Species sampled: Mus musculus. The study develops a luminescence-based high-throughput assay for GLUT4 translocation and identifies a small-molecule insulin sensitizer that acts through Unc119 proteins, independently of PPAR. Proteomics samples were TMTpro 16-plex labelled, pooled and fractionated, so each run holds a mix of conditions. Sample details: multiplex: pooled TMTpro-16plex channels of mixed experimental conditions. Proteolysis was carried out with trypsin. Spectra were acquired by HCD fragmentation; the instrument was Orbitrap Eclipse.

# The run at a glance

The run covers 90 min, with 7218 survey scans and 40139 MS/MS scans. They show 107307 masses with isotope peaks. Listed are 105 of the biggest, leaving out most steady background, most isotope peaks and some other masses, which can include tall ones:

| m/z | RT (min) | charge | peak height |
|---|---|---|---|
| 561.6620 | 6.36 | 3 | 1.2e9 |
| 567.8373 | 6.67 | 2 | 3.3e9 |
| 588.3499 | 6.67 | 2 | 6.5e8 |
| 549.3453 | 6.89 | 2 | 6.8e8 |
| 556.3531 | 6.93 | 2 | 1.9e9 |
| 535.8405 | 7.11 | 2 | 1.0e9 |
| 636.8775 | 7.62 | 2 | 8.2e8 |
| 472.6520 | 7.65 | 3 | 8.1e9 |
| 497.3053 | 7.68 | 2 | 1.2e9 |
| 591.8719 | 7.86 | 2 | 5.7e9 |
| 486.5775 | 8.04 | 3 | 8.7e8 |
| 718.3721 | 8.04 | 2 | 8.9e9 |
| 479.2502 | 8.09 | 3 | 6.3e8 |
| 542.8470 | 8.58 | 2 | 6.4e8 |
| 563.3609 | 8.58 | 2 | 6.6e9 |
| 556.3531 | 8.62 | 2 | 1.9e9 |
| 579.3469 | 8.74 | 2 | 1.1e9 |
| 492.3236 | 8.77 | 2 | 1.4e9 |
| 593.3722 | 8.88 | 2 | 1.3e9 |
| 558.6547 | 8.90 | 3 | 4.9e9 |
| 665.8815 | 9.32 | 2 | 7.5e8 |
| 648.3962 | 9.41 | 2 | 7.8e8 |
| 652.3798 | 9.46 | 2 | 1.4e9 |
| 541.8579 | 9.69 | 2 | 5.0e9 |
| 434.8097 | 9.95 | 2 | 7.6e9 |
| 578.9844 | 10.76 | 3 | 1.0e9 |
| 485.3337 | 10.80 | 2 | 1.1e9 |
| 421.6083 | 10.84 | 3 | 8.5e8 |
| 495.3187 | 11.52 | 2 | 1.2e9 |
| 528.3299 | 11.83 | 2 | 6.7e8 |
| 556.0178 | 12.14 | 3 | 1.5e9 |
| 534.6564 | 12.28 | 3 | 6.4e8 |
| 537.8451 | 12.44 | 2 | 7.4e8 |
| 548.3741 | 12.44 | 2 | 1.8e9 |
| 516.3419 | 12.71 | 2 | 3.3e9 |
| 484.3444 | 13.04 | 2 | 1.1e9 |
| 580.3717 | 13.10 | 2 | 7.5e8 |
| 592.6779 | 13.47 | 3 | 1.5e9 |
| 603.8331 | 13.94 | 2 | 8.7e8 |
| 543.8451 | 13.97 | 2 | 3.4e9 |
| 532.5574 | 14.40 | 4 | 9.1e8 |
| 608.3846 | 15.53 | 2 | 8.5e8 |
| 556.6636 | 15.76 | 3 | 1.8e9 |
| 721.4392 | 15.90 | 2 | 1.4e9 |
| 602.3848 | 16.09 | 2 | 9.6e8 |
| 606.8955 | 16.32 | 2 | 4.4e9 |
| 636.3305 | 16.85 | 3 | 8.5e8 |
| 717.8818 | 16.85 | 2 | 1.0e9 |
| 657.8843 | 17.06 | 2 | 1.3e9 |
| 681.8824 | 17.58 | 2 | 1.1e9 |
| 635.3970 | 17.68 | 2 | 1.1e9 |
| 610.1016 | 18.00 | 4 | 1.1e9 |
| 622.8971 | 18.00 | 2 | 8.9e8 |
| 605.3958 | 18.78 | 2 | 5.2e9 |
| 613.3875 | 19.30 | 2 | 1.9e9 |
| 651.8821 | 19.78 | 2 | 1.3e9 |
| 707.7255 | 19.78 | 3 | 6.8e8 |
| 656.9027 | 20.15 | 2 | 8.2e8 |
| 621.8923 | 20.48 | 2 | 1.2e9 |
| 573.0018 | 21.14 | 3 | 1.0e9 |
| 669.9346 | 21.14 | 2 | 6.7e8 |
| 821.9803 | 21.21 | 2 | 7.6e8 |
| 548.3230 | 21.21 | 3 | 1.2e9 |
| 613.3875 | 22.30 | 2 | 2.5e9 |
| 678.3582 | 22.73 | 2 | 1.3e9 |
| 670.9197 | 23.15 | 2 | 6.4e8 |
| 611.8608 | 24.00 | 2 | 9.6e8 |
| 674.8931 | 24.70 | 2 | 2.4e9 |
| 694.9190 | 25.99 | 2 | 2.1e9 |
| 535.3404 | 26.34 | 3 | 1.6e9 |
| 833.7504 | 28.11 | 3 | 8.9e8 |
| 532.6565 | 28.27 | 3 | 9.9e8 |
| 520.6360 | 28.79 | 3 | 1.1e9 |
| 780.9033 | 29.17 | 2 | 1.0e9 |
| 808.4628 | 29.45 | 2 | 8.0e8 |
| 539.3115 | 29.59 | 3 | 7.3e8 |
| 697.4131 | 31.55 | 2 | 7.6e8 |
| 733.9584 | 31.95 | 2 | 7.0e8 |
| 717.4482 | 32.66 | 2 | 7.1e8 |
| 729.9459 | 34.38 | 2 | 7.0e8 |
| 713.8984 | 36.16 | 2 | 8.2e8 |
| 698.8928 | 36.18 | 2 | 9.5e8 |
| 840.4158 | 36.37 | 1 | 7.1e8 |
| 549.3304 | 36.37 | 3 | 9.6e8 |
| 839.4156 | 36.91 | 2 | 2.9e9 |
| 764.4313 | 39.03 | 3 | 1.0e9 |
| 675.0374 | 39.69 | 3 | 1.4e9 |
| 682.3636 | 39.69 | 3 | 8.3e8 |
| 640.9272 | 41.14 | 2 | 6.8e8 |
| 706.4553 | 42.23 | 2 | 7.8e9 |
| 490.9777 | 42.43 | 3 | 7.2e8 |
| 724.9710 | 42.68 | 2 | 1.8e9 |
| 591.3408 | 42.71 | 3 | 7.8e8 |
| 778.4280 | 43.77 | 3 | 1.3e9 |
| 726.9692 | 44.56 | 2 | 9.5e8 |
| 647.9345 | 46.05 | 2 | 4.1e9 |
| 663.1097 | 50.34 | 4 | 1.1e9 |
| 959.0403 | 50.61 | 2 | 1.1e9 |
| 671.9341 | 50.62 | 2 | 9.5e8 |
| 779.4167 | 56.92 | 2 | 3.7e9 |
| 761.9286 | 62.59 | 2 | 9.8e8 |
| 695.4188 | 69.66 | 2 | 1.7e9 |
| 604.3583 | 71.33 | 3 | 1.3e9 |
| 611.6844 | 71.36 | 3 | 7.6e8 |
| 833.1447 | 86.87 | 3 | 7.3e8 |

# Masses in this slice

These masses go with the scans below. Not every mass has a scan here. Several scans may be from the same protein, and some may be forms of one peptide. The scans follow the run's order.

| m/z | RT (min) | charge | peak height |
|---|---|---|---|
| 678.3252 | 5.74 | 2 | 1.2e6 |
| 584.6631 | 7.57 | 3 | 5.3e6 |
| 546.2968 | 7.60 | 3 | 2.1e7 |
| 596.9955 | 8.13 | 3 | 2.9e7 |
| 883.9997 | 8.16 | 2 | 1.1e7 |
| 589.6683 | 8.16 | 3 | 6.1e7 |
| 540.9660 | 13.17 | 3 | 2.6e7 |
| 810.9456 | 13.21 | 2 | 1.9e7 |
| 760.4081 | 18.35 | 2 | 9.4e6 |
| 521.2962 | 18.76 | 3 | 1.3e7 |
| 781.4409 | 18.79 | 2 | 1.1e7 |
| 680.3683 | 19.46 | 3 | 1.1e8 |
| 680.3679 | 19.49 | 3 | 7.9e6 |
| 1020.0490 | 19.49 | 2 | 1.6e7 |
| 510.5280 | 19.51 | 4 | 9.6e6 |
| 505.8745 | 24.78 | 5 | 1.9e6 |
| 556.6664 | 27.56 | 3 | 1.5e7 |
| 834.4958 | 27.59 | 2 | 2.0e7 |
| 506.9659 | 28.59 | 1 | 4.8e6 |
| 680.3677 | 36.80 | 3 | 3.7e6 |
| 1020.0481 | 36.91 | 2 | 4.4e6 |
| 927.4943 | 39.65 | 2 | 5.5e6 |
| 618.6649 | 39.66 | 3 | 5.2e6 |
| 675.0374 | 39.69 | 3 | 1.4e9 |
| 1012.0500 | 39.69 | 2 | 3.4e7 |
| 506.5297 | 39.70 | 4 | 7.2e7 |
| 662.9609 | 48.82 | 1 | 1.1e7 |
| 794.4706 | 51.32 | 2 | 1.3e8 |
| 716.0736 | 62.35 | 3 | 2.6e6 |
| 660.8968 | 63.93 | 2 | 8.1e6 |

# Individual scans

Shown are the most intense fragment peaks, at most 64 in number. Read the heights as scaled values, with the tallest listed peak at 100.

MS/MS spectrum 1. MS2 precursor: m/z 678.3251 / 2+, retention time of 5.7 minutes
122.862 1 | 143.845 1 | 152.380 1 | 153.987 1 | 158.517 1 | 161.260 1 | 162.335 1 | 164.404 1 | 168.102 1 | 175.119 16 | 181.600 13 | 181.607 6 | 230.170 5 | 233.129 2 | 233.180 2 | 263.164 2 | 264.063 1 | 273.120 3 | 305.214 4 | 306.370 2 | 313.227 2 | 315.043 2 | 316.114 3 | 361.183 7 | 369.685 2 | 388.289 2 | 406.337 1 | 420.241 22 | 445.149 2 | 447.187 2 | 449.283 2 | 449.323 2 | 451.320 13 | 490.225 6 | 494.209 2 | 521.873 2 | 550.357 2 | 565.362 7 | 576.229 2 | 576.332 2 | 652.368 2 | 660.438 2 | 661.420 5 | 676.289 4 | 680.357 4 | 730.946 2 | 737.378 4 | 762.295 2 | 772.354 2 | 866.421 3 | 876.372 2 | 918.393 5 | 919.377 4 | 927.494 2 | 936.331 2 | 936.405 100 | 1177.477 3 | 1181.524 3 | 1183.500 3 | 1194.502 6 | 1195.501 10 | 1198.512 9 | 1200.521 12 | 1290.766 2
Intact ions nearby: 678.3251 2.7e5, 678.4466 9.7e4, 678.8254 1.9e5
Call: [+304.2071]-DPYGEEADR
Posterior probability: 0.80
Source protein: Protein transport protein Sec16A (Sec16a, E9QAT4), if the peptide is right
Peak assignments:
mz,ion
175.119,y1
273.120,y2-NH3
305.214,whole tag
316.114,int. GEE
361.183,y3
420.241,b1
447.187,int. PYGE
490.225,y4
576.229,int. PYGEE
652.368,a3
676.289,y6
680.357,b3
737.378,b4
866.421,b5
918.393,y8-H2O
919.377,y8-NH3
936.405,y8
1181.524,b8

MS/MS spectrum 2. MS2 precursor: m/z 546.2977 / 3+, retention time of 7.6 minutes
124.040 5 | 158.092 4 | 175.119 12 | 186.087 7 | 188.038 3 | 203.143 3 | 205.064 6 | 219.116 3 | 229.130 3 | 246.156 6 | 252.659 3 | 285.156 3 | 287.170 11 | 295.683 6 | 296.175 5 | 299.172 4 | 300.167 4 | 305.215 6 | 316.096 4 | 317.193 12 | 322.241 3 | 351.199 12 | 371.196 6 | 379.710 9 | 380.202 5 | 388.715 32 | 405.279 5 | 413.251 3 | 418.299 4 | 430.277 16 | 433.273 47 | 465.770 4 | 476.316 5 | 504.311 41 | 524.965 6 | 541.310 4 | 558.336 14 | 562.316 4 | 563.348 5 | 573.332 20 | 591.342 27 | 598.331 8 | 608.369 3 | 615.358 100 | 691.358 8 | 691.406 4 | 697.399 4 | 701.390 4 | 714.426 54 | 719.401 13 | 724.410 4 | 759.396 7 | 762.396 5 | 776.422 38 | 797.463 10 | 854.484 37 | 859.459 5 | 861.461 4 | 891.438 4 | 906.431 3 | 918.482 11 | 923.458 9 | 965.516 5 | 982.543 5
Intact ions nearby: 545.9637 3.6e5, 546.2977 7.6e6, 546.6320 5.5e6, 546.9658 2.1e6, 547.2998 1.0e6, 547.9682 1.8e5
Call: [+304.2071]-QASQGM[+15.9949]VGQLAAR
Posterior probability: 0.99
Source protein: RuvB-like 2 (Ruvbl2, Q9WTM5)
Peak assignments:
mz,ion
158.092,y1-NH3
175.119,y1
186.087,int. QG
205.064,int. GM[+15.9949]
229.130,y2-NH3
246.156,y2
285.156,int. VGQ
299.172,int. GQL
300.167,y3-NH3
305.215,whole tag
317.193,y3
405.279,a1
413.251,y4-NH3
430.277,y4
433.273,b1
476.316,a2
504.311,b2
524.965,precursor-CH4SO+++
541.310,y5-NH3
558.336,y5
563.348,a3
573.332,b3-H2O
591.342,b3
598.331,y6-NH3
615.358,y6
691.406,a4
697.399,y7-NH3
701.390,b4-H2O
714.426,y7
719.401,b4
759.396,b5-NH3
776.422,b5
797.463,y8-CH4SO
854.484,y9-CH4SO
859.459,b6-CH4SO
861.461,y8
906.431,b6-NH3
918.482,y9
923.458,b6
982.543,y10-CH4SO

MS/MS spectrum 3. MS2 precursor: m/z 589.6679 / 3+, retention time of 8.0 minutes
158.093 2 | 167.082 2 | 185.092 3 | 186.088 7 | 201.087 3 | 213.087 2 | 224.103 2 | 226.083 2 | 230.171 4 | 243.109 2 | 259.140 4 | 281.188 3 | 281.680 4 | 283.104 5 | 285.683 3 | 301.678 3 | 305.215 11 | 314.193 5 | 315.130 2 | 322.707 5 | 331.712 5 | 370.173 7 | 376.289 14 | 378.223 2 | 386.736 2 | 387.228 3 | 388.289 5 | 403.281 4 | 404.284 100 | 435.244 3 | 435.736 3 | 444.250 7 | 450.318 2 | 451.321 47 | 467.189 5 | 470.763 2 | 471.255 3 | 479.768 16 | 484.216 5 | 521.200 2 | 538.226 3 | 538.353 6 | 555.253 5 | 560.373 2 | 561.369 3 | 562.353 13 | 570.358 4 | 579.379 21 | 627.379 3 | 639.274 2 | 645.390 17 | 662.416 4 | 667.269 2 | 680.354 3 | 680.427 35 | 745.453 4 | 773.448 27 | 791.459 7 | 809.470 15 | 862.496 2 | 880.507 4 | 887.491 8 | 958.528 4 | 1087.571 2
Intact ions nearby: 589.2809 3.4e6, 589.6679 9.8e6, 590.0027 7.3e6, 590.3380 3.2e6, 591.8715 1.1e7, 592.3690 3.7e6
Call: [+304.2071]-VPSGQNAETQK[+304.2071]
Posterior probability: 0.99
Source protein: N-alpha-acetyltransferase 50 (Naa50, Q6PGB6)
Peak assignments:
mz,ion
158.093,int. GQ-CO
167.082,int. PS-H2O
185.092,int. PS
186.088,int. GQ
201.087,int. AE
243.109,int. QN
281.680,y2-NH3++
305.215,whole tag
315.130,int. NAE
331.712,y3-H2O++
370.173,int. PSGQ
376.289,a1
404.284,b1
451.321,y1
484.216,int. PSGQN
555.253,int. PSGQNA
560.373,a3
561.369,y2-H2O
562.353,y2-NH3
570.358,b3-H2O
579.379,y2
627.379,b4-H2O
645.390,b4
662.416,y3-H2O
680.427,y3
745.453,a5
773.448,b5
791.459,y4-H2O
809.470,y4
862.496,y5-H2O
880.507,y5
887.491,b6
958.528,b7
1087.571,b8

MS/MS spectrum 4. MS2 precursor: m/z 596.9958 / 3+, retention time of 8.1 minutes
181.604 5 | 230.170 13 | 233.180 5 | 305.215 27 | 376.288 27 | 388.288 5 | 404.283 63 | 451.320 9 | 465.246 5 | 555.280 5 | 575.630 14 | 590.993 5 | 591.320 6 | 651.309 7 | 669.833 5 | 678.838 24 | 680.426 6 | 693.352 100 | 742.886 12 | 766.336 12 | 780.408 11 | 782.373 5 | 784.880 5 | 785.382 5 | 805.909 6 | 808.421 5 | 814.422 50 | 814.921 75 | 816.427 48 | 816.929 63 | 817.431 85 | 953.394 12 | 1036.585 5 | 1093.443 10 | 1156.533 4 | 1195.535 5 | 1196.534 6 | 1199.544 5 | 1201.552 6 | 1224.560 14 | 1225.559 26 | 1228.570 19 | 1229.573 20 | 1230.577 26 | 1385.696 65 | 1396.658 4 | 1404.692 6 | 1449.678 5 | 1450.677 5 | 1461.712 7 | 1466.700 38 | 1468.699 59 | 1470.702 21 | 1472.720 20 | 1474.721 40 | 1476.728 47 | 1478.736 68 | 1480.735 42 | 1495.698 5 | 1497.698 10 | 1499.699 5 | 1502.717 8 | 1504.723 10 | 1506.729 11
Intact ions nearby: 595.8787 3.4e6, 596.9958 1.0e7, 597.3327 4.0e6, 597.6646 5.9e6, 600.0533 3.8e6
Call: unidentified

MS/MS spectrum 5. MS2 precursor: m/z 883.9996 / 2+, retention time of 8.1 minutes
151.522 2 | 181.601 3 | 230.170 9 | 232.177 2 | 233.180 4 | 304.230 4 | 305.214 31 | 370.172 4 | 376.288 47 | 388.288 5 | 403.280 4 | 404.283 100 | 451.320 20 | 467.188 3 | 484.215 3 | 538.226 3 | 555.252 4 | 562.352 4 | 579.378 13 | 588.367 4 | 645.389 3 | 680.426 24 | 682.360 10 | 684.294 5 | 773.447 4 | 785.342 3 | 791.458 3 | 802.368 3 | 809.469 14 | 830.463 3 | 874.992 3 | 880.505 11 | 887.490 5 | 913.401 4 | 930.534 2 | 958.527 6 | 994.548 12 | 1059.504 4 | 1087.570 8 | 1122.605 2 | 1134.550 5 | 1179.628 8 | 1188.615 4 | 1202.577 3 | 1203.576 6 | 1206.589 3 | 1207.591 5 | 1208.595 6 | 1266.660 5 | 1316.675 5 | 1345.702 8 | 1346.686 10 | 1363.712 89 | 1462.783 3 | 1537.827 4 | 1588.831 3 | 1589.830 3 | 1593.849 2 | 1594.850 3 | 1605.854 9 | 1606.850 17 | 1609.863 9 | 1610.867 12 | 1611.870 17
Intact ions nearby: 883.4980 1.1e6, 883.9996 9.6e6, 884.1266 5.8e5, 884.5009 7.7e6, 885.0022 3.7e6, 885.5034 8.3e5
The same neutral mass as scan 3, at another charge and at about the same time. The peaks in common include scan 3's b6, b7, b8, y1, y2, y3, y4 and y5.
Call: [+304.2071]-VPSGQNAETQK[+304.2071]
Posterior probability: 0.99
Source protein: N-alpha-acetyltransferase 50 (Naa50, Q6PGB6)
Peak assignments:
mz,ion
305.214,whole tag
370.172,int. PSGQ
376.288,a1
404.283,b1
451.320,y1
484.215,int. PSGQN
555.252,int. PSGQNA
562.352,y2-NH3
579.378,y2
588.367,b3
645.389,b4
680.426,y3
682.360,y10++
773.447,b5
791.458,y4-H2O
809.469,y4
874.992,precursor-H2O++
880.505,y5
887.490,b6
930.534,a7
958.527,b7
994.548,y6
1087.570,b8
1122.605,y7
1179.628,y8
1188.615,b9
1266.660,y9
1316.675,b10
1345.702,y10-H2O
1346.686,y10-NH3
1363.712,y10

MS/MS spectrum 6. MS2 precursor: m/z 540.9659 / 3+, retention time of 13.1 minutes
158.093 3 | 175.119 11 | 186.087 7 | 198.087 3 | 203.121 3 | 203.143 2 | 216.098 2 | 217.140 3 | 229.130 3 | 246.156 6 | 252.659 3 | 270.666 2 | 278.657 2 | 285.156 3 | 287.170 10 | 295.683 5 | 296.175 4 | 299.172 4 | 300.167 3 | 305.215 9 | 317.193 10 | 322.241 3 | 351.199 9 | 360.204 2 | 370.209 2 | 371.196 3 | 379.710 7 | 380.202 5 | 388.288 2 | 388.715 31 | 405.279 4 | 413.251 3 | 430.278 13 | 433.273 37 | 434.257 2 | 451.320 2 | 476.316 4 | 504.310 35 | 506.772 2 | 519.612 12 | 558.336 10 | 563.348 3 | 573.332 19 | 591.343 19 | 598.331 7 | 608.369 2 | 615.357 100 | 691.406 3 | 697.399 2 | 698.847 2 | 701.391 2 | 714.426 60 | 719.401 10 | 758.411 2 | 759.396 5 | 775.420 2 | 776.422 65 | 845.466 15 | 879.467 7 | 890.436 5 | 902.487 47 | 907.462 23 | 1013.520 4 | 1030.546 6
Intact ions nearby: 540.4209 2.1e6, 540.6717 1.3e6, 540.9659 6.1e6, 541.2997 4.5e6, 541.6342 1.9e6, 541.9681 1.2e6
Against scan 2, this peptide measures about 16.00 Da lighter. Recurring here: that scan's b5, y1, y2, y3, y4, y5, y6 and y7. Moved by the same mass: scan 2's b6 to 907.462, y8 to 845.466, y9 to 902.487.
Call: [+304.2071]-QASQGMVGQLAAR
Posterior probability: 0.99
Source protein: RuvB-like 2 (Ruvbl2, Q9WTM5)
Peak assignments:
mz,ion
158.093,y1-NH3
175.119,y1
186.087,int. QG
198.087,int. SQ-H2O
216.098,int. SQ
229.130,y2-NH3
246.156,y2
285.156,int. VGQ
299.172,int. GQL
300.167,y3-NH3
305.215,whole tag
317.193,y3
370.209,int. GQLA
405.279,a1
413.251,y4-NH3
430.278,y4
433.273,b1
476.316,a2
504.310,b2
558.336,y5
563.348,a3
573.332,b3-H2O
591.343,b3
598.331,y6-NH3
615.357,y6
691.406,a4
697.399,y7-NH3
701.391,b4-H2O
714.426,y7
719.401,b4
758.411,b5-H2O
759.396,b5-NH3
776.422,b5
845.466,y8
879.467,a6
890.436,b6-NH3
902.487,y9
907.462,b6
1013.520,y10-NH3
1030.546,y10

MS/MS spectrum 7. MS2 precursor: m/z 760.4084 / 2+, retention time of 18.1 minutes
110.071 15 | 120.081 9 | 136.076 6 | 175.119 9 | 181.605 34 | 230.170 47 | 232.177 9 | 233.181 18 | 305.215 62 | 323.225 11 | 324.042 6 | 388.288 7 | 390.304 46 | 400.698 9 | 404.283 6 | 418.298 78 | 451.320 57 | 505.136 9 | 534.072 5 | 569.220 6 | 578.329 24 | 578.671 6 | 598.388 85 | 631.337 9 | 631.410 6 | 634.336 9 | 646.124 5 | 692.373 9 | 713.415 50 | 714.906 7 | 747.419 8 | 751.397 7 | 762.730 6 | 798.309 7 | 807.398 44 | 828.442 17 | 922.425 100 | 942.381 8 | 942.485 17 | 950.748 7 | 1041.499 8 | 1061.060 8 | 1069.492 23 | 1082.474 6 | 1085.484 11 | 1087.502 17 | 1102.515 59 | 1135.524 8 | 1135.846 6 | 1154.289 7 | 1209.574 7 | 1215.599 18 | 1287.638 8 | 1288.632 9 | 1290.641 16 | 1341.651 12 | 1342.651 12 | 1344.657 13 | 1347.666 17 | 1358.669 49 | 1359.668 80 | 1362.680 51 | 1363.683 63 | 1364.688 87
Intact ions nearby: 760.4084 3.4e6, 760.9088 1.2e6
Call: [+304.2071]-IC[+57.0215]NDDFK[+304.2071]
Posterior probability: 0.99
Source protein: Cullin-4B (Cul4b, A2A432)
Peak assignments:
mz,ion
120.081,immonium F
305.215,whole tag
390.304,a1
418.298,b1
451.320,y1
505.136,int. C[+57.0215]NDD
578.329,b2
598.388,y2
692.373,b3
713.415,y3
751.397,precursor-H2O++
807.398,b4
828.442,y4
922.425,b5
942.485,y5
1041.499,a6
1069.492,b6
1085.484,y6-NH3
1102.515,y6

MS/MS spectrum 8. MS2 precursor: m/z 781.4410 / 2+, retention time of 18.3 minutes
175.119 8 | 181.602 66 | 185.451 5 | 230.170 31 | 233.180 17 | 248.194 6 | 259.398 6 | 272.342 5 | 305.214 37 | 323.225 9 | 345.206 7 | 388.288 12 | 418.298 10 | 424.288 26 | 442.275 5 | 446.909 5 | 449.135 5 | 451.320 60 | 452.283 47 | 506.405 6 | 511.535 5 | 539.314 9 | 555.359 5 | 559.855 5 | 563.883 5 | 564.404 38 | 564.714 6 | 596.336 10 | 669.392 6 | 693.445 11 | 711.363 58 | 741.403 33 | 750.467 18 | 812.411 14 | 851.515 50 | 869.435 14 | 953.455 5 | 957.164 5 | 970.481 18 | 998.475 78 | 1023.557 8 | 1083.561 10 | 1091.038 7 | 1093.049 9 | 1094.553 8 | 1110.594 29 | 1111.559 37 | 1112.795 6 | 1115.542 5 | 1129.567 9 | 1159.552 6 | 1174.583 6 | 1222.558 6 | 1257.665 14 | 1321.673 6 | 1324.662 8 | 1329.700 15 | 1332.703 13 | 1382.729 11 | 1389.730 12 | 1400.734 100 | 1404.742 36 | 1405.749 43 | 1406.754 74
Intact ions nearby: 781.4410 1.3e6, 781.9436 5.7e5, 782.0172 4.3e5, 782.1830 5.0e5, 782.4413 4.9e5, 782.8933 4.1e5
Call: [+304.2071]-FSGDTGEIK[+304.2071]
Posterior probability: 0.99
Source protein: RuvB-like 2 (Ruvbl2, Q9WTM5)
Peak assignments:
mz,ion
305.214,whole tag
424.288,a1
451.320,y1
452.283,b1
539.314,b2
564.404,y2
596.336,b3
693.445,y3
711.363,b4
750.467,y4
812.411,b5
851.515,y5
869.435,b6
970.481,a7
998.475,b7
1023.557,y7
1083.561,a8
1110.594,y8
1111.559,b8

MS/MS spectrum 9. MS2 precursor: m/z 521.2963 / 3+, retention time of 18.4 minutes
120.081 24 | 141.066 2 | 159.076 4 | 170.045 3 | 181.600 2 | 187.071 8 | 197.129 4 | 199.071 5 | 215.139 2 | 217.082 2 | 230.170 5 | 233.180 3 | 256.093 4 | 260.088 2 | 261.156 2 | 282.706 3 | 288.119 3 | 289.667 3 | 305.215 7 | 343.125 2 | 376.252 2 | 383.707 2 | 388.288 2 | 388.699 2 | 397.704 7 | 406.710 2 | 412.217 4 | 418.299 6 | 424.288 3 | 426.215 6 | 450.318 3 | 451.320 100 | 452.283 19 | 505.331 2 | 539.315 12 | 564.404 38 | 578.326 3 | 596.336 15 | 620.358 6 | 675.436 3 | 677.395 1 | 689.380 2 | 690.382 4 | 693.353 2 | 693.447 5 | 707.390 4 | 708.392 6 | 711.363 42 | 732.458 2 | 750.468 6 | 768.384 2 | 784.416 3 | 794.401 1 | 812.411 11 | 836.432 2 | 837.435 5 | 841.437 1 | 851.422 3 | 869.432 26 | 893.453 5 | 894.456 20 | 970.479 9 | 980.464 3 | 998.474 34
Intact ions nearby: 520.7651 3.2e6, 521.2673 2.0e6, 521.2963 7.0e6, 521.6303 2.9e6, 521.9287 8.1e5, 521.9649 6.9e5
Same neutral mass as scan 8, in a different charge state and at about the same time. The peaks in common include that scan's b4, b5, b6, b7, y1, y2, y3 and y4.
Call: [+304.2071]-FSGDTGEIK[+304.2071]
Posterior probability: 0.99
Source protein: RuvB-like 2 (Ruvbl2, Q9WTM5)
Peak assignments:
mz,ion
120.081,immonium F
141.066,int. TG-H2O
159.076,int. TG
187.071,int. GE
199.071,int. DT-H2O
217.082,int. DT
260.088,int. SGD
282.706,y2++
288.119,int. TGE
305.215,whole tag
424.288,a1
451.320,y1
452.283,b1
539.315,b2
564.404,y2
578.326,b3-H2O
596.336,b3
675.436,y3-H2O
693.353,b4-H2O
693.447,y3
711.363,b4
732.458,y4-H2O
750.468,y4
784.416,a5
794.401,b5-H2O
812.411,b5
841.437,a6
851.422,b6-H2O
869.432,b6
970.479,a7
980.464,b7-H2O
998.474,b7

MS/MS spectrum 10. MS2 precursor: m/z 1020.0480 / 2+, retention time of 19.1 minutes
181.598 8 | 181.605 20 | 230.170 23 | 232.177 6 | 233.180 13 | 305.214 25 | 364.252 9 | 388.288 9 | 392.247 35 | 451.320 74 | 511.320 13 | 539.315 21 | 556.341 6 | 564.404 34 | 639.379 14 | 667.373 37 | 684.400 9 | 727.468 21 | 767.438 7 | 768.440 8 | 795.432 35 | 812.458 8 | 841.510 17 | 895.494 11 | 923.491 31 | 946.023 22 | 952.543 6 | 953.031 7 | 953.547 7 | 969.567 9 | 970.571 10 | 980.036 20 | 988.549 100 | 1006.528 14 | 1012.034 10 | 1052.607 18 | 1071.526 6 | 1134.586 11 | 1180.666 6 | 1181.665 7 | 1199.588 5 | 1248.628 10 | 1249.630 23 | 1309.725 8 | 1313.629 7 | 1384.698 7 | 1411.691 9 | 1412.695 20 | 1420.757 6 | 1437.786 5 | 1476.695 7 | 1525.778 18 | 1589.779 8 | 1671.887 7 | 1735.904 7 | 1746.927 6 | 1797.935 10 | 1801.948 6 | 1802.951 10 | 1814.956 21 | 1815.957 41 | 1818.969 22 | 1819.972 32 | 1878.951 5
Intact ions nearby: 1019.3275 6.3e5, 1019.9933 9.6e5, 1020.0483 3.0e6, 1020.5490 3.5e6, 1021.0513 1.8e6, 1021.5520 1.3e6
Call: [+304.2071]-SFQQQM[+15.9949]QNYLK[+304.2071]
Posterior probability: 0.99
Source protein: CD63 antigen (Cd63, P41731)
Peak assignments:
mz,ion
305.214,whole tag
364.252,a1
392.247,b1
451.320,y1
511.320,a2
539.315,b2
564.404,y2
639.379,a3
667.373,b3
727.468,y3
767.438,a4
795.432,b4
841.510,y4
895.494,a5
923.491,b5
952.543,y5-NH3
953.547,y5-NH3 isotope
969.567,y5
970.571,y5 isotope
1006.528,b6-CH4SO
1052.607,y6-CH4SO
1134.586,b7-CH4SO
1180.666,y7-CH4SO
1181.665,y7-CH4SO isotope
1248.628,b8-CH4SO
1411.691,b9-CH4SO

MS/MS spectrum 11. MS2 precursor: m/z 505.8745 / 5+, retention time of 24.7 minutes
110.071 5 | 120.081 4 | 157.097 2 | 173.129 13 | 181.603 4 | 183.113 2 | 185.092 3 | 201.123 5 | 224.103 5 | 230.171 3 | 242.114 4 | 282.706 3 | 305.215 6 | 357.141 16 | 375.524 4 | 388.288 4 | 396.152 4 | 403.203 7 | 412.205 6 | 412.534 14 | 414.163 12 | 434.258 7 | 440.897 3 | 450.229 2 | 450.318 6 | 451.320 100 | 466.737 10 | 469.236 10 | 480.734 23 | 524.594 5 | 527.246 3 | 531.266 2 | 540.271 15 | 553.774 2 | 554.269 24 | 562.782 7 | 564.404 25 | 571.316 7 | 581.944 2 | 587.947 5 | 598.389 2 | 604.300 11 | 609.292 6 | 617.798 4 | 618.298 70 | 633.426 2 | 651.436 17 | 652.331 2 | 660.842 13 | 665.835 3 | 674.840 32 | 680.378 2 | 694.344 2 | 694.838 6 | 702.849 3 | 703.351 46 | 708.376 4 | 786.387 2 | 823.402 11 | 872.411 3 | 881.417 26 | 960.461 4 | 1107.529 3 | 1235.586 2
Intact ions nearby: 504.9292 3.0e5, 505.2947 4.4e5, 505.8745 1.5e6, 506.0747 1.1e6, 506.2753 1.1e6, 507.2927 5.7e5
Call: [+304.2071]-EHHDHFQIGPSGDISLK[+304.2071]
Posterior probability: 0.99
Source protein: FAT atypical cadherin 1 (Fat1, A0A1L1SQU7)
Peak assignments:
mz,ion
110.071,immonium H
120.081,immonium F
157.097,int. PS-CO
173.129,int. IS-CO
183.113,int. IS-H2O
185.092,int. PS
201.123,int. IS
224.103,int. GPS-H2O
242.114,int. GPS
282.706,y2++
305.215,whole tag
357.141,int. PSGD
403.203,b4-H2O++
412.205,b4++
412.534,b7+++
434.258,b1
450.229,b8+++
451.320,y1
469.236,b9+++
480.734,b5++
554.269,b6++
564.404,y2
571.316,b2
587.947,b13+++
609.292,b7-H2O++
618.298,b7++
633.426,y3-H2O
651.436,y3
665.835,b8-H2O++
674.840,b8++
680.378,a3
694.344,b9-H2O++
694.838,b9-NH3++
703.351,b9++
708.376,b3
786.387,b11-H2O++
823.402,b4
872.411,b13-H2O++
881.417,b13++
960.461,b5
1107.529,b6
1235.586,b7

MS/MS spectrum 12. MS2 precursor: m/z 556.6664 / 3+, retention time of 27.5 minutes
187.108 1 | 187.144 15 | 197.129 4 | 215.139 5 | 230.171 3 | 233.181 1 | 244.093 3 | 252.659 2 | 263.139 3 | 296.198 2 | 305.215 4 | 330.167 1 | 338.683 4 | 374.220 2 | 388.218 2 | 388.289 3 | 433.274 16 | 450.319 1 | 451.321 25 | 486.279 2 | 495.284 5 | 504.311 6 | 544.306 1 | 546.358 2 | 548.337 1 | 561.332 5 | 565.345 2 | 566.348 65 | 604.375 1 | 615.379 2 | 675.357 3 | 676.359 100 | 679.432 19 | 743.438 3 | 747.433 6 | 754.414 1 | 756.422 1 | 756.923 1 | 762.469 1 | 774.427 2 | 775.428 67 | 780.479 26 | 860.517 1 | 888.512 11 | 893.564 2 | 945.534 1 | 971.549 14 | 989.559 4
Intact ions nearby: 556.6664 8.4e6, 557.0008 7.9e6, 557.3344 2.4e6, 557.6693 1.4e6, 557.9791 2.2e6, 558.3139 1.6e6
Call: [+304.2071]-QAGDVITIDK[+304.2071]
Posterior probability: 0.99
Source protein: RuvB-like 2 (Ruvbl2, Q9WTM5)
Peak assignments:
mz,ion
187.144,int. IT-CO
197.129,int. IT-H2O
215.139,int. IT
244.093,int. AGD
305.215,whole tag
330.167,int. TID
433.274,b1
451.321,y1
504.311,b2
544.306,b3-NH3
548.337,y2-H2O
561.332,b3
566.348,y2
676.359,b4
679.432,y3
747.433,a5
762.469,y4-H2O
775.428,b5
780.479,y4
860.517,a6
888.512,b6
893.564,y5
971.549,b7-H2O
989.559,b7

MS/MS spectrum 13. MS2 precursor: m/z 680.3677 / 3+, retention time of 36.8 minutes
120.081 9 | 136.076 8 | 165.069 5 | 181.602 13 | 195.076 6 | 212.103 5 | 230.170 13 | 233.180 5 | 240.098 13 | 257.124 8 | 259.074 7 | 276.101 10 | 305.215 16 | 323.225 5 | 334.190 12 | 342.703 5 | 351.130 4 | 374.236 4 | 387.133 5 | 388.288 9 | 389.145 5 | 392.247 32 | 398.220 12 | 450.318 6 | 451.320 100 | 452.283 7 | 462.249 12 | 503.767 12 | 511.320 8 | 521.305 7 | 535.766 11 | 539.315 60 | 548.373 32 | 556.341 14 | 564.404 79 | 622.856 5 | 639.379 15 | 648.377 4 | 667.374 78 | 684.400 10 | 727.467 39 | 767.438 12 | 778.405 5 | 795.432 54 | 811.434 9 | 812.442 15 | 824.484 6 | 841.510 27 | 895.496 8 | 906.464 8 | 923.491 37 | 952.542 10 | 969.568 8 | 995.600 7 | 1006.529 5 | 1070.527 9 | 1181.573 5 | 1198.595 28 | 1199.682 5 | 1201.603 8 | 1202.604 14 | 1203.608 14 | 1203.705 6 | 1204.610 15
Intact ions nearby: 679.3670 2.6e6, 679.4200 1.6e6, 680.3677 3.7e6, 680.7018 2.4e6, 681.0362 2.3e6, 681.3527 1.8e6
Same neutral mass as scan 10, in a different charge state, but 18 min later. Shared peaks include scan 10's b3, b4, b5, y1, y2, y3, y4 and y5.
Call: [+304.2071]-SFQQQM[+15.9949]QNYLK[+304.2071]
Posterior probability: 0.99
Source protein: CD63 antigen (Cd63, P41731)
Peak assignments:
mz,ion
120.081,immonium F
136.076,immonium Y
257.124,int. QQ
276.101,int. QM[+15.9949]
305.215,whole tag
392.247,b1
451.320,y1
511.320,a2
521.305,b2-H2O
539.315,b2
564.404,y2
639.379,a3
667.374,b3
727.467,y3
767.438,a4
778.405,b4-NH3
795.432,b4
824.484,y4-NH3
841.510,y4
895.496,a5
906.464,b5-NH3
923.491,b5
952.542,y5-NH3
969.568,y5
1006.529,b6-CH4SO
1070.527,b6
1198.595,b7

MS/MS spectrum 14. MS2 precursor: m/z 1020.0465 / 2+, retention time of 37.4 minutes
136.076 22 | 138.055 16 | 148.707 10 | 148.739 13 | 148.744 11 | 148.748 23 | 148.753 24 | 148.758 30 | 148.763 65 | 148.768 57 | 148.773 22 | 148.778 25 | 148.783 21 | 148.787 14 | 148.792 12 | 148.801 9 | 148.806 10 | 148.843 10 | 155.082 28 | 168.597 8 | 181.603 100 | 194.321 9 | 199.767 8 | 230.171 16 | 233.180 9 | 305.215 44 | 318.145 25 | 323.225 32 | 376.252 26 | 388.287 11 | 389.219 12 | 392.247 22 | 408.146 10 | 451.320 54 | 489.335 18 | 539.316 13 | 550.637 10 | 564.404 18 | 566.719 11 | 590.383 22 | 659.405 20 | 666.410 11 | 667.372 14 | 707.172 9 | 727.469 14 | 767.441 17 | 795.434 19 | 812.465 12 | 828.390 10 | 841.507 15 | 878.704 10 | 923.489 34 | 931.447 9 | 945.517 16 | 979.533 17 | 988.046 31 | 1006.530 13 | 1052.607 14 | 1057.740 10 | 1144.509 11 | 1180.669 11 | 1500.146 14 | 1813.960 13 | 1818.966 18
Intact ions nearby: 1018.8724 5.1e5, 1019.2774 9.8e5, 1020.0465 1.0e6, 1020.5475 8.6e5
The same neutral mass as scan 13, at another charge. Shared peaks include scan 13's b2, b3, b4, b5, y1, y2, y3 and y4.
Call: [+304.2071]-SFQQQM[+15.9949]QNYLK[+304.2071]
Posterior probability: 0.99
Source protein: CD63 antigen (Cd63, P41731)
Peak assignments:
mz,ion
136.076,immonium Y
305.215,whole tag
392.247,b1
451.320,y1
539.316,b2
564.404,y2
667.372,b3
727.469,y3
767.441,a4
795.434,b4
841.507,y4
923.489,b5
988.046,precursor-CH4SO++
1006.530,b6-CH4SO
1052.607,y6-CH4SO
1180.669,y7-CH4SO

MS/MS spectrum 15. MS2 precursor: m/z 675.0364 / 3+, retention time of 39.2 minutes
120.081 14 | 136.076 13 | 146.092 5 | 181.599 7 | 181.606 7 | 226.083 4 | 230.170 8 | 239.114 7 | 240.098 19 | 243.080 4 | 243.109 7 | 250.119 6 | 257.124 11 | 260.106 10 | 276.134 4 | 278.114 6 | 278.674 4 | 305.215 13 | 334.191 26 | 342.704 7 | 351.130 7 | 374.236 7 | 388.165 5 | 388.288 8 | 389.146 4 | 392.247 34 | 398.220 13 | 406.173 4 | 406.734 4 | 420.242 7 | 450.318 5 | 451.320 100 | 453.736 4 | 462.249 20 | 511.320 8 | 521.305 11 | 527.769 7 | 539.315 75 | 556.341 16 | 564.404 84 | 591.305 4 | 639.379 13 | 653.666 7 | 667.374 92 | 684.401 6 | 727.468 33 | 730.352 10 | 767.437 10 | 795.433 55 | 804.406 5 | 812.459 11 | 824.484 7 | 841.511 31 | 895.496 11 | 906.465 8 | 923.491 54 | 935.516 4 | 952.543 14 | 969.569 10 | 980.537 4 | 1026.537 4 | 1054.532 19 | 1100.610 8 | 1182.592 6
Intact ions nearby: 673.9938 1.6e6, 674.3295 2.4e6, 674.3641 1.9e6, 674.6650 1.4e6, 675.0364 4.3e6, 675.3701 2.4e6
Compared with scan 14, this peptide measures about 15.99 Da lighter. Shared peaks include that scan's b2, b3, b4, b5, y1, y2, y3 and y4.
Call: [+304.2071]-SFQQQMQNYLK[+304.2071]
Posterior probability: 0.99
Source protein: CD63 antigen (Cd63, P41731)
Peak assignments:
mz,ion
120.081,immonium F
136.076,immonium Y
243.109,int. QN
250.119,int. NY-CO
257.124,int. QQ
260.106,int. QM
276.134,int. FQ
278.114,int. NY
305.215,whole tag
388.165,int. QQM
392.247,b1
406.173,int. QNY
451.320,y1
511.320,a2
521.305,b2-H2O
539.315,b2
564.404,y2
639.379,a3
667.374,b3
727.468,y3
767.437,a4
795.433,b4
824.484,y4-NH3
841.511,y4
895.496,a5
906.465,b5-NH3
923.491,b5
952.543,y5-NH3
969.569,y5
1026.537,a6
1054.532,b6
1100.610,y6
1182.592,b7

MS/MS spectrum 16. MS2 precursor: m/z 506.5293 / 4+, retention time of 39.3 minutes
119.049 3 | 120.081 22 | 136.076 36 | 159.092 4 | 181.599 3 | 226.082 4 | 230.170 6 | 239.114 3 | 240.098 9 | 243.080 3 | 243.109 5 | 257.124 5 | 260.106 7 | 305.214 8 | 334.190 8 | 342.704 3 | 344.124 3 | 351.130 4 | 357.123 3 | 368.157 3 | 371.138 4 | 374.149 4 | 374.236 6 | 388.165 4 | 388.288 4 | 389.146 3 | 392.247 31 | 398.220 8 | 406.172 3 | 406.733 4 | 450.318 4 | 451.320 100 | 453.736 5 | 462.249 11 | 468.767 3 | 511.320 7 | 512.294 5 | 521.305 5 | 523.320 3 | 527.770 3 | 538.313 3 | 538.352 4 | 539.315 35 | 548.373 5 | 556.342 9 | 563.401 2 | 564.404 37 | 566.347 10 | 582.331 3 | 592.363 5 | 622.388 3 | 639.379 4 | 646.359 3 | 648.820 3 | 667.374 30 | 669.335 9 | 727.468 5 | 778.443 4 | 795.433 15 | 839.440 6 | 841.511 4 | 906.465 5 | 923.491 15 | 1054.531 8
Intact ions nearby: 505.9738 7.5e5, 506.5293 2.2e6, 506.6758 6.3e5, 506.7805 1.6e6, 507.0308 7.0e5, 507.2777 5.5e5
Same neutral mass as scan 15, in a different charge state and at about the same time. The peaks in common include scan 15's b3, b4, b5, b6, y1, y2, y3 and y4.
Call: [+304.2071]-SFQQQMQNYLK[+304.2071]
Posterior probability: 0.99
Source protein: CD63 antigen (Cd63, P41731)
Peak assignments:
mz,ion
120.081,immonium F
136.076,immonium Y
243.109,int. QN
257.124,int. QQ
260.106,int. QM
305.214,whole tag
374.149,int. MQN
388.165,int. QQM
392.247,b1
406.172,int. QNY
451.320,y1
511.320,a2
521.305,b2-H2O
539.315,b2
564.404,y2
639.379,a3
667.374,b3
727.468,y3
795.433,b4
841.511,y4
906.465,b5-NH3
923.491,b5
1054.531,b6

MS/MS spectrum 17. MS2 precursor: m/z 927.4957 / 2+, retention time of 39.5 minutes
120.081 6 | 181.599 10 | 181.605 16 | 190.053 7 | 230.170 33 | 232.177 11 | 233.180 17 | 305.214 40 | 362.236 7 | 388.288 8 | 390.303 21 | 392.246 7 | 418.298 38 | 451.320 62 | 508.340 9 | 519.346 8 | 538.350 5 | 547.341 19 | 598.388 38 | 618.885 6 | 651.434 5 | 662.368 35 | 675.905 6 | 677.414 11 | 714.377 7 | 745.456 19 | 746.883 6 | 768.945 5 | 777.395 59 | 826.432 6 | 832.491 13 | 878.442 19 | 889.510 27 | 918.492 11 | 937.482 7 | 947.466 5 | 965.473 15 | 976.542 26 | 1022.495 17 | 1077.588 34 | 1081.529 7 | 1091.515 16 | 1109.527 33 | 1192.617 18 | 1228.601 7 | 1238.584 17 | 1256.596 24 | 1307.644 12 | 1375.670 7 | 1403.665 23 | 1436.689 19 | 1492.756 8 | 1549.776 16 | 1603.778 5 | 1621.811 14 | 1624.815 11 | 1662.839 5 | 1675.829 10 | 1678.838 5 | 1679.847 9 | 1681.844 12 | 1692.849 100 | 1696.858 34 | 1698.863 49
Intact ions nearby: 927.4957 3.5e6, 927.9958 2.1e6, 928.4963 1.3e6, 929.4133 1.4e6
Call: [+304.2071]-LEDDTSGSFFK[+304.2071]
Posterior probability: 0.99
Source protein: Protein transport protein Sec16A (Sec16a, E9QAT4)
Peak assignments:
mz,ion
120.081,immonium F
305.214,whole tag
390.303,a1
418.298,b1
451.320,y1
519.346,a2
547.341,b2
598.388,y2
662.368,b3
745.456,y3
777.395,b4
832.491,y4
878.442,b5
889.510,y5
918.492,precursor-H2O++
937.482,a6
947.466,b6-H2O
965.473,b6
976.542,y6
1022.495,b7
1077.588,y7
1081.529,a8
1091.515,b8-H2O
1109.527,b8
1192.617,y8
1228.601,a9
1238.584,b9-H2O
1256.596,b9
1307.644,y9
1375.670,a10
1403.665,b10
1436.689,y10

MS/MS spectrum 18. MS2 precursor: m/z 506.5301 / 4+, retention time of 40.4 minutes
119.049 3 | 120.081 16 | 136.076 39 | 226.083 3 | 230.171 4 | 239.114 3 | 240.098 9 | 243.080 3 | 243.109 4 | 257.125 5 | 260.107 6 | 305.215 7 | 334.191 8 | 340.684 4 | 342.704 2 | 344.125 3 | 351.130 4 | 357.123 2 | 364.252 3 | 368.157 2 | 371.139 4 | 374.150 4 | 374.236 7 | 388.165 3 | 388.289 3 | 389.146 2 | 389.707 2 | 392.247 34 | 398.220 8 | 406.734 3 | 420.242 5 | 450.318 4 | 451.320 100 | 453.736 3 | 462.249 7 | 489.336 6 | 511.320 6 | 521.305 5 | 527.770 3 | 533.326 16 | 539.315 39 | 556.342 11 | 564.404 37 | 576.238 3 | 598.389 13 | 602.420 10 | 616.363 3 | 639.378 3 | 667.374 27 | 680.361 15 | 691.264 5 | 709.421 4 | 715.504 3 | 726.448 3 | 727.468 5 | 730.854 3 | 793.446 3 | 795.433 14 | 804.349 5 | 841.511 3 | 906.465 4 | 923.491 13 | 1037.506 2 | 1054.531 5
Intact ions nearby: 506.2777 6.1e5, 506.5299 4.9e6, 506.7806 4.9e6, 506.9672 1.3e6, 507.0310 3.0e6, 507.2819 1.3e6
Same precursor as scan 16. Recurring here: scan 16's b3, b4, b5, b6, y1, y2, y3 and y4.
Call: [+304.2071]-SFQQQMQNYLK[+304.2071]
Posterior probability: 0.99
Source protein: CD63 antigen (Cd63, P41731)
Peak assignments:
mz,ion
120.081,immonium F
136.076,immonium Y
243.109,int. QN
257.125,int. QQ
260.107,int. QM
305.215,whole tag
364.252,a1
374.150,int. MQN
388.165,int. QQM
392.247,b1
451.320,y1
511.320,a2
521.305,b2-H2O
539.315,b2
564.404,y2
639.378,a3
667.374,b3
727.468,y3
795.433,b4
841.511,y4
906.465,b5-NH3
923.491,b5
1037.506,b6-NH3
1054.531,b6

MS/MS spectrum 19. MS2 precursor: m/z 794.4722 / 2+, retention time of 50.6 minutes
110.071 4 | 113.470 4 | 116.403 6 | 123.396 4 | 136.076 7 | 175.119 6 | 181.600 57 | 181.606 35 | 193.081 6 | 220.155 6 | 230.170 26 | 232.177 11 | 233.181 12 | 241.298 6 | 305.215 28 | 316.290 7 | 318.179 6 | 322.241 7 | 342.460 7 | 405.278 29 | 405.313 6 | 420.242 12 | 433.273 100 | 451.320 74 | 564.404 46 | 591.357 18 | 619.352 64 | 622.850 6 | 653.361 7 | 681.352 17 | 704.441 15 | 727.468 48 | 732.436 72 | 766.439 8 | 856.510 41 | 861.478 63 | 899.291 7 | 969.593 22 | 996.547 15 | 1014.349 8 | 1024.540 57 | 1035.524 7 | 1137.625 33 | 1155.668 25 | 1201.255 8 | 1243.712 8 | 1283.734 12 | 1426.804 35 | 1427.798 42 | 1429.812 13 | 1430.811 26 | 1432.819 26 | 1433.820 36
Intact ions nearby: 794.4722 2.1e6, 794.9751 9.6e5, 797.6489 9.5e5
Call: [+304.2071]-QWIEYIK[+304.2071]
Posterior probability: 0.99
Source protein: Cullin-4B (Cul4b, A2A432)
Peak assignments:
mz,ion
136.076,immonium Y
305.215,whole tag
405.278,a1
420.242,y4-NH3++
433.273,b1
451.320,y1
564.404,y2
591.357,a2
619.352,b2
704.441,a3
727.468,y3
732.436,b3
856.510,y4
861.478,b4
969.593,y5
996.547,a5
1024.540,b5
1137.625,b6
1155.668,y6

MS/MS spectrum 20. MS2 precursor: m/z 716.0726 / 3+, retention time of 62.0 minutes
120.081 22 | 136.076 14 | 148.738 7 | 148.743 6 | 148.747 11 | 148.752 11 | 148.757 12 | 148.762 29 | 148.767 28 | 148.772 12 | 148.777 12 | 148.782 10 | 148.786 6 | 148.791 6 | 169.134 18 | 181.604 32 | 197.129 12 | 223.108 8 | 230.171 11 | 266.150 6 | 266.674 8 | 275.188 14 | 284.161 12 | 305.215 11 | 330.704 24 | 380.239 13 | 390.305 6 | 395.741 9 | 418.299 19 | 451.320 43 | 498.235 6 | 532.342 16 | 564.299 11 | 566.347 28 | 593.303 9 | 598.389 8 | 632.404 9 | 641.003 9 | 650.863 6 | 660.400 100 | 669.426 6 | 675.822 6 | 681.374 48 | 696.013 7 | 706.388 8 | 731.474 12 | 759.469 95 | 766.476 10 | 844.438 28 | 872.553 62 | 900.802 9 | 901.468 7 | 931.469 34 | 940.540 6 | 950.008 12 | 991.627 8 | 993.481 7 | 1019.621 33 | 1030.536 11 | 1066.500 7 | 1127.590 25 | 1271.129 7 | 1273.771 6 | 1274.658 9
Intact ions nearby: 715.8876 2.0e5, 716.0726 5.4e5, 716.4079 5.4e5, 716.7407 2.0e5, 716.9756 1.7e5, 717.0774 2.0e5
Call: [+304.2071]-LNQVIFPVSYN[+0.9840]DK[+304.2071]
Posterior probability: 0.99
Source protein: N-alpha-acetyltransferase 50 (Naa50, Q6PGB6)
Peak assignments:
mz,ion
120.081,immonium F
136.076,immonium Y
169.134,int. PV-CO
197.129,int. PV
266.150,int. PVS-H2O
284.161,int. PVS
305.215,whole tag
390.305,a1
418.299,b1
451.320,y1
532.342,b2
564.299,y7++
566.347,y2
632.404,a3
660.400,b3
681.374,y3
731.474,a4
759.469,b4
844.438,y4
872.553,b5
931.469,y5
991.627,a6
1019.621,b6
1030.536,y6
1127.590,y7
1274.658,y8

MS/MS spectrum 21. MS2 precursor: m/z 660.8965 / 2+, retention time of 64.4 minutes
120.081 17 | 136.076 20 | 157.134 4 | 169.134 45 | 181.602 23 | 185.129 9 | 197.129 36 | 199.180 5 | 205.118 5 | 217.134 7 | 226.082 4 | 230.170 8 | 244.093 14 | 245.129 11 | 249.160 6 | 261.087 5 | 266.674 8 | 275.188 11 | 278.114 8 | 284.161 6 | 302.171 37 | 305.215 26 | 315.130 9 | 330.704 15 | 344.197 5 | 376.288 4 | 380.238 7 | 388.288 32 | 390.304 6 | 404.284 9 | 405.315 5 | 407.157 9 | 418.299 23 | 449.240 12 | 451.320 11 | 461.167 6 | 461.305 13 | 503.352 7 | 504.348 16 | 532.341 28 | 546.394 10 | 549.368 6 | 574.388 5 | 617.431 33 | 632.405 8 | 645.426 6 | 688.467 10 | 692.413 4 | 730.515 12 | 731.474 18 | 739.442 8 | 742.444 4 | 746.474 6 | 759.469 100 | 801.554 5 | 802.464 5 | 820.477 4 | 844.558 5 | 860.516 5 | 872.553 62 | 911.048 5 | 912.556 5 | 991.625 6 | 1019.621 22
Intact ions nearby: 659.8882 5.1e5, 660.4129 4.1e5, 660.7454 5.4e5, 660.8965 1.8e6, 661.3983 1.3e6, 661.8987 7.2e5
Relative to scan 20, the neutral mass is about 825.42 Da lighter. The peaks in common include that scan's b1, b2, b4, b5 and b6. Shifted by that mass: scan 20's y6 to 205.118 (y2 here), y7 to 302.171 (y3 here), y8 to 449.240 (y4 here).
Call: [+304.2071]-LNQVIFPVS
Posterior probability: 0.99
Source protein: N-alpha-acetyltransferase 50 (Naa50, Q6PGB6)
Peak assignments:
mz,ion
120.081,immonium F
205.118,y2
284.161,y3-H2O
302.171,y3
305.215,whole tag
344.197,int. FPV
390.304,a1
418.299,b1
449.240,y4
504.348,a2
532.341,b2
632.405,a3
731.474,a4
742.444,b4-NH3
759.469,b4
844.558,a5
872.553,b5
991.625,a6
1019.621,b6

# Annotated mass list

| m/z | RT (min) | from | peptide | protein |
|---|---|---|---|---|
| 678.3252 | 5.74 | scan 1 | [+304.2071]-DPYGEEADR (uncertain) | Sec16a, if the peptide is right |
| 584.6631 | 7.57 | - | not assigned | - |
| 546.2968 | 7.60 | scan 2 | [+304.2071]-QASQGM[+15.9949]VGQLAAR | Ruvbl2 |
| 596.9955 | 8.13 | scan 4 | not assigned | - |
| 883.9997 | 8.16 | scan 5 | [+304.2071]-VPSGQNAETQK[+304.2071] | Naa50 |
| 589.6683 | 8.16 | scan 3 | [+304.2071]-VPSGQNAETQK[+304.2071] | Naa50 |
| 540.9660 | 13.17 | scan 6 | [+304.2071]-QASQGMVGQLAAR | Ruvbl2 |
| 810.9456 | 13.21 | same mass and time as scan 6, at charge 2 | [+304.2071]-QASQGMVGQLAAR | Ruvbl2 |
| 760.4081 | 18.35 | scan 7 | [+304.2071]-IC[+57.0215]NDDFK[+304.2071] | Cul4b |
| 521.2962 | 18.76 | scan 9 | [+304.2071]-FSGDTGEIK[+304.2071] | Ruvbl2 |
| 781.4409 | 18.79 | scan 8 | [+304.2071]-FSGDTGEIK[+304.2071] | Ruvbl2 |
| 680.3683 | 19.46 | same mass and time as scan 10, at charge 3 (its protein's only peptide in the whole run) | [+304.2071]-SFQQQM[+15.9949]QNYLK[+304.2071] | Cd63 (rests on one peptide) |
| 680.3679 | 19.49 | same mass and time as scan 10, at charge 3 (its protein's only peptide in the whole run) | [+304.2071]-SFQQQM[+15.9949]QNYLK[+304.2071] | Cd63 (rests on one peptide) |
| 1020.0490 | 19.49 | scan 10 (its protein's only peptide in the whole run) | [+304.2071]-SFQQQM[+15.9949]QNYLK[+304.2071] | Cd63 (rests on one peptide) |
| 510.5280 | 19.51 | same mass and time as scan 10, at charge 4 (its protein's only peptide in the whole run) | [+304.2071]-SFQQQM[+15.9949]QNYLK[+304.2071] | Cd63 (rests on one peptide) |
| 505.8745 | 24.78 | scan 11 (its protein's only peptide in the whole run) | [+304.2071]-EHHDHFQIGPSGDISLK[+304.2071] | Fat1 (rests on one peptide) |
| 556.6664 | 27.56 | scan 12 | [+304.2071]-QAGDVITIDK[+304.2071] | Ruvbl2 |
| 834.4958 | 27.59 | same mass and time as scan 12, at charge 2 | [+304.2071]-QAGDVITIDK[+304.2071] | Ruvbl2 |
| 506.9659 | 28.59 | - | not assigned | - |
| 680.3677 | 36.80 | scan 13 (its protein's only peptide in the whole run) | [+304.2071]-SFQQQM[+15.9949]QNYLK[+304.2071] | Cd63 (rests on one peptide) |
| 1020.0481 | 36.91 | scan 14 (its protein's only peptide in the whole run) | [+304.2071]-SFQQQM[+15.9949]QNYLK[+304.2071] | Cd63 (rests on one peptide) |
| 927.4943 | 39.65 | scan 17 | [+304.2071]-LEDDTSGSFFK[+304.2071] | Sec16a |
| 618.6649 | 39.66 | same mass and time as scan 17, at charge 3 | [+304.2071]-LEDDTSGSFFK[+304.2071] | Sec16a |
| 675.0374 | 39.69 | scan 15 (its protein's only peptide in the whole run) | [+304.2071]-SFQQQMQNYLK[+304.2071] | Cd63 (rests on one peptide) |
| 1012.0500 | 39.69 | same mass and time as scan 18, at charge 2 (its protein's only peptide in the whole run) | [+304.2071]-SFQQQMQNYLK[+304.2071] | Cd63 (rests on one peptide) |
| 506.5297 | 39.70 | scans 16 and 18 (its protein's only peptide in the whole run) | [+304.2071]-SFQQQMQNYLK[+304.2071] | Cd63 (rests on one peptide) |
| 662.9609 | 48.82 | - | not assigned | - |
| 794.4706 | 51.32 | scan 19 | [+304.2071]-QWIEYIK[+304.2071] | Cul4b |
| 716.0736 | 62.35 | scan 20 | [+304.2071]-LNQVIFPVSYN[+0.9840]DK[+304.2071] | Naa50 |
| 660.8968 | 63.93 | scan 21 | [+304.2071]-LNQVIFPVS | Naa50 |

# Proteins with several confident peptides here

- Scans 2, 6, 8, 9 and 12: 3 peptides of RuvB-like 2 (Ruvbl2, Q9WTM5). These scans cover residues 41-53, 188-197 and 261-269 of its 463 residues.
- Scans 3, 5, 20 and 21: 3 peptides of N-alpha-acetyltransferase 50 (Naa50, Q6PGB6). These scans cover residues 22-34 and 156-166 of its 169 residues.
- Scans 7 and 19: 2 peptides of Cullin-4B (Cul4b, A2A432). These scans cover residues 550-556 and 866-872 of its 970 residues.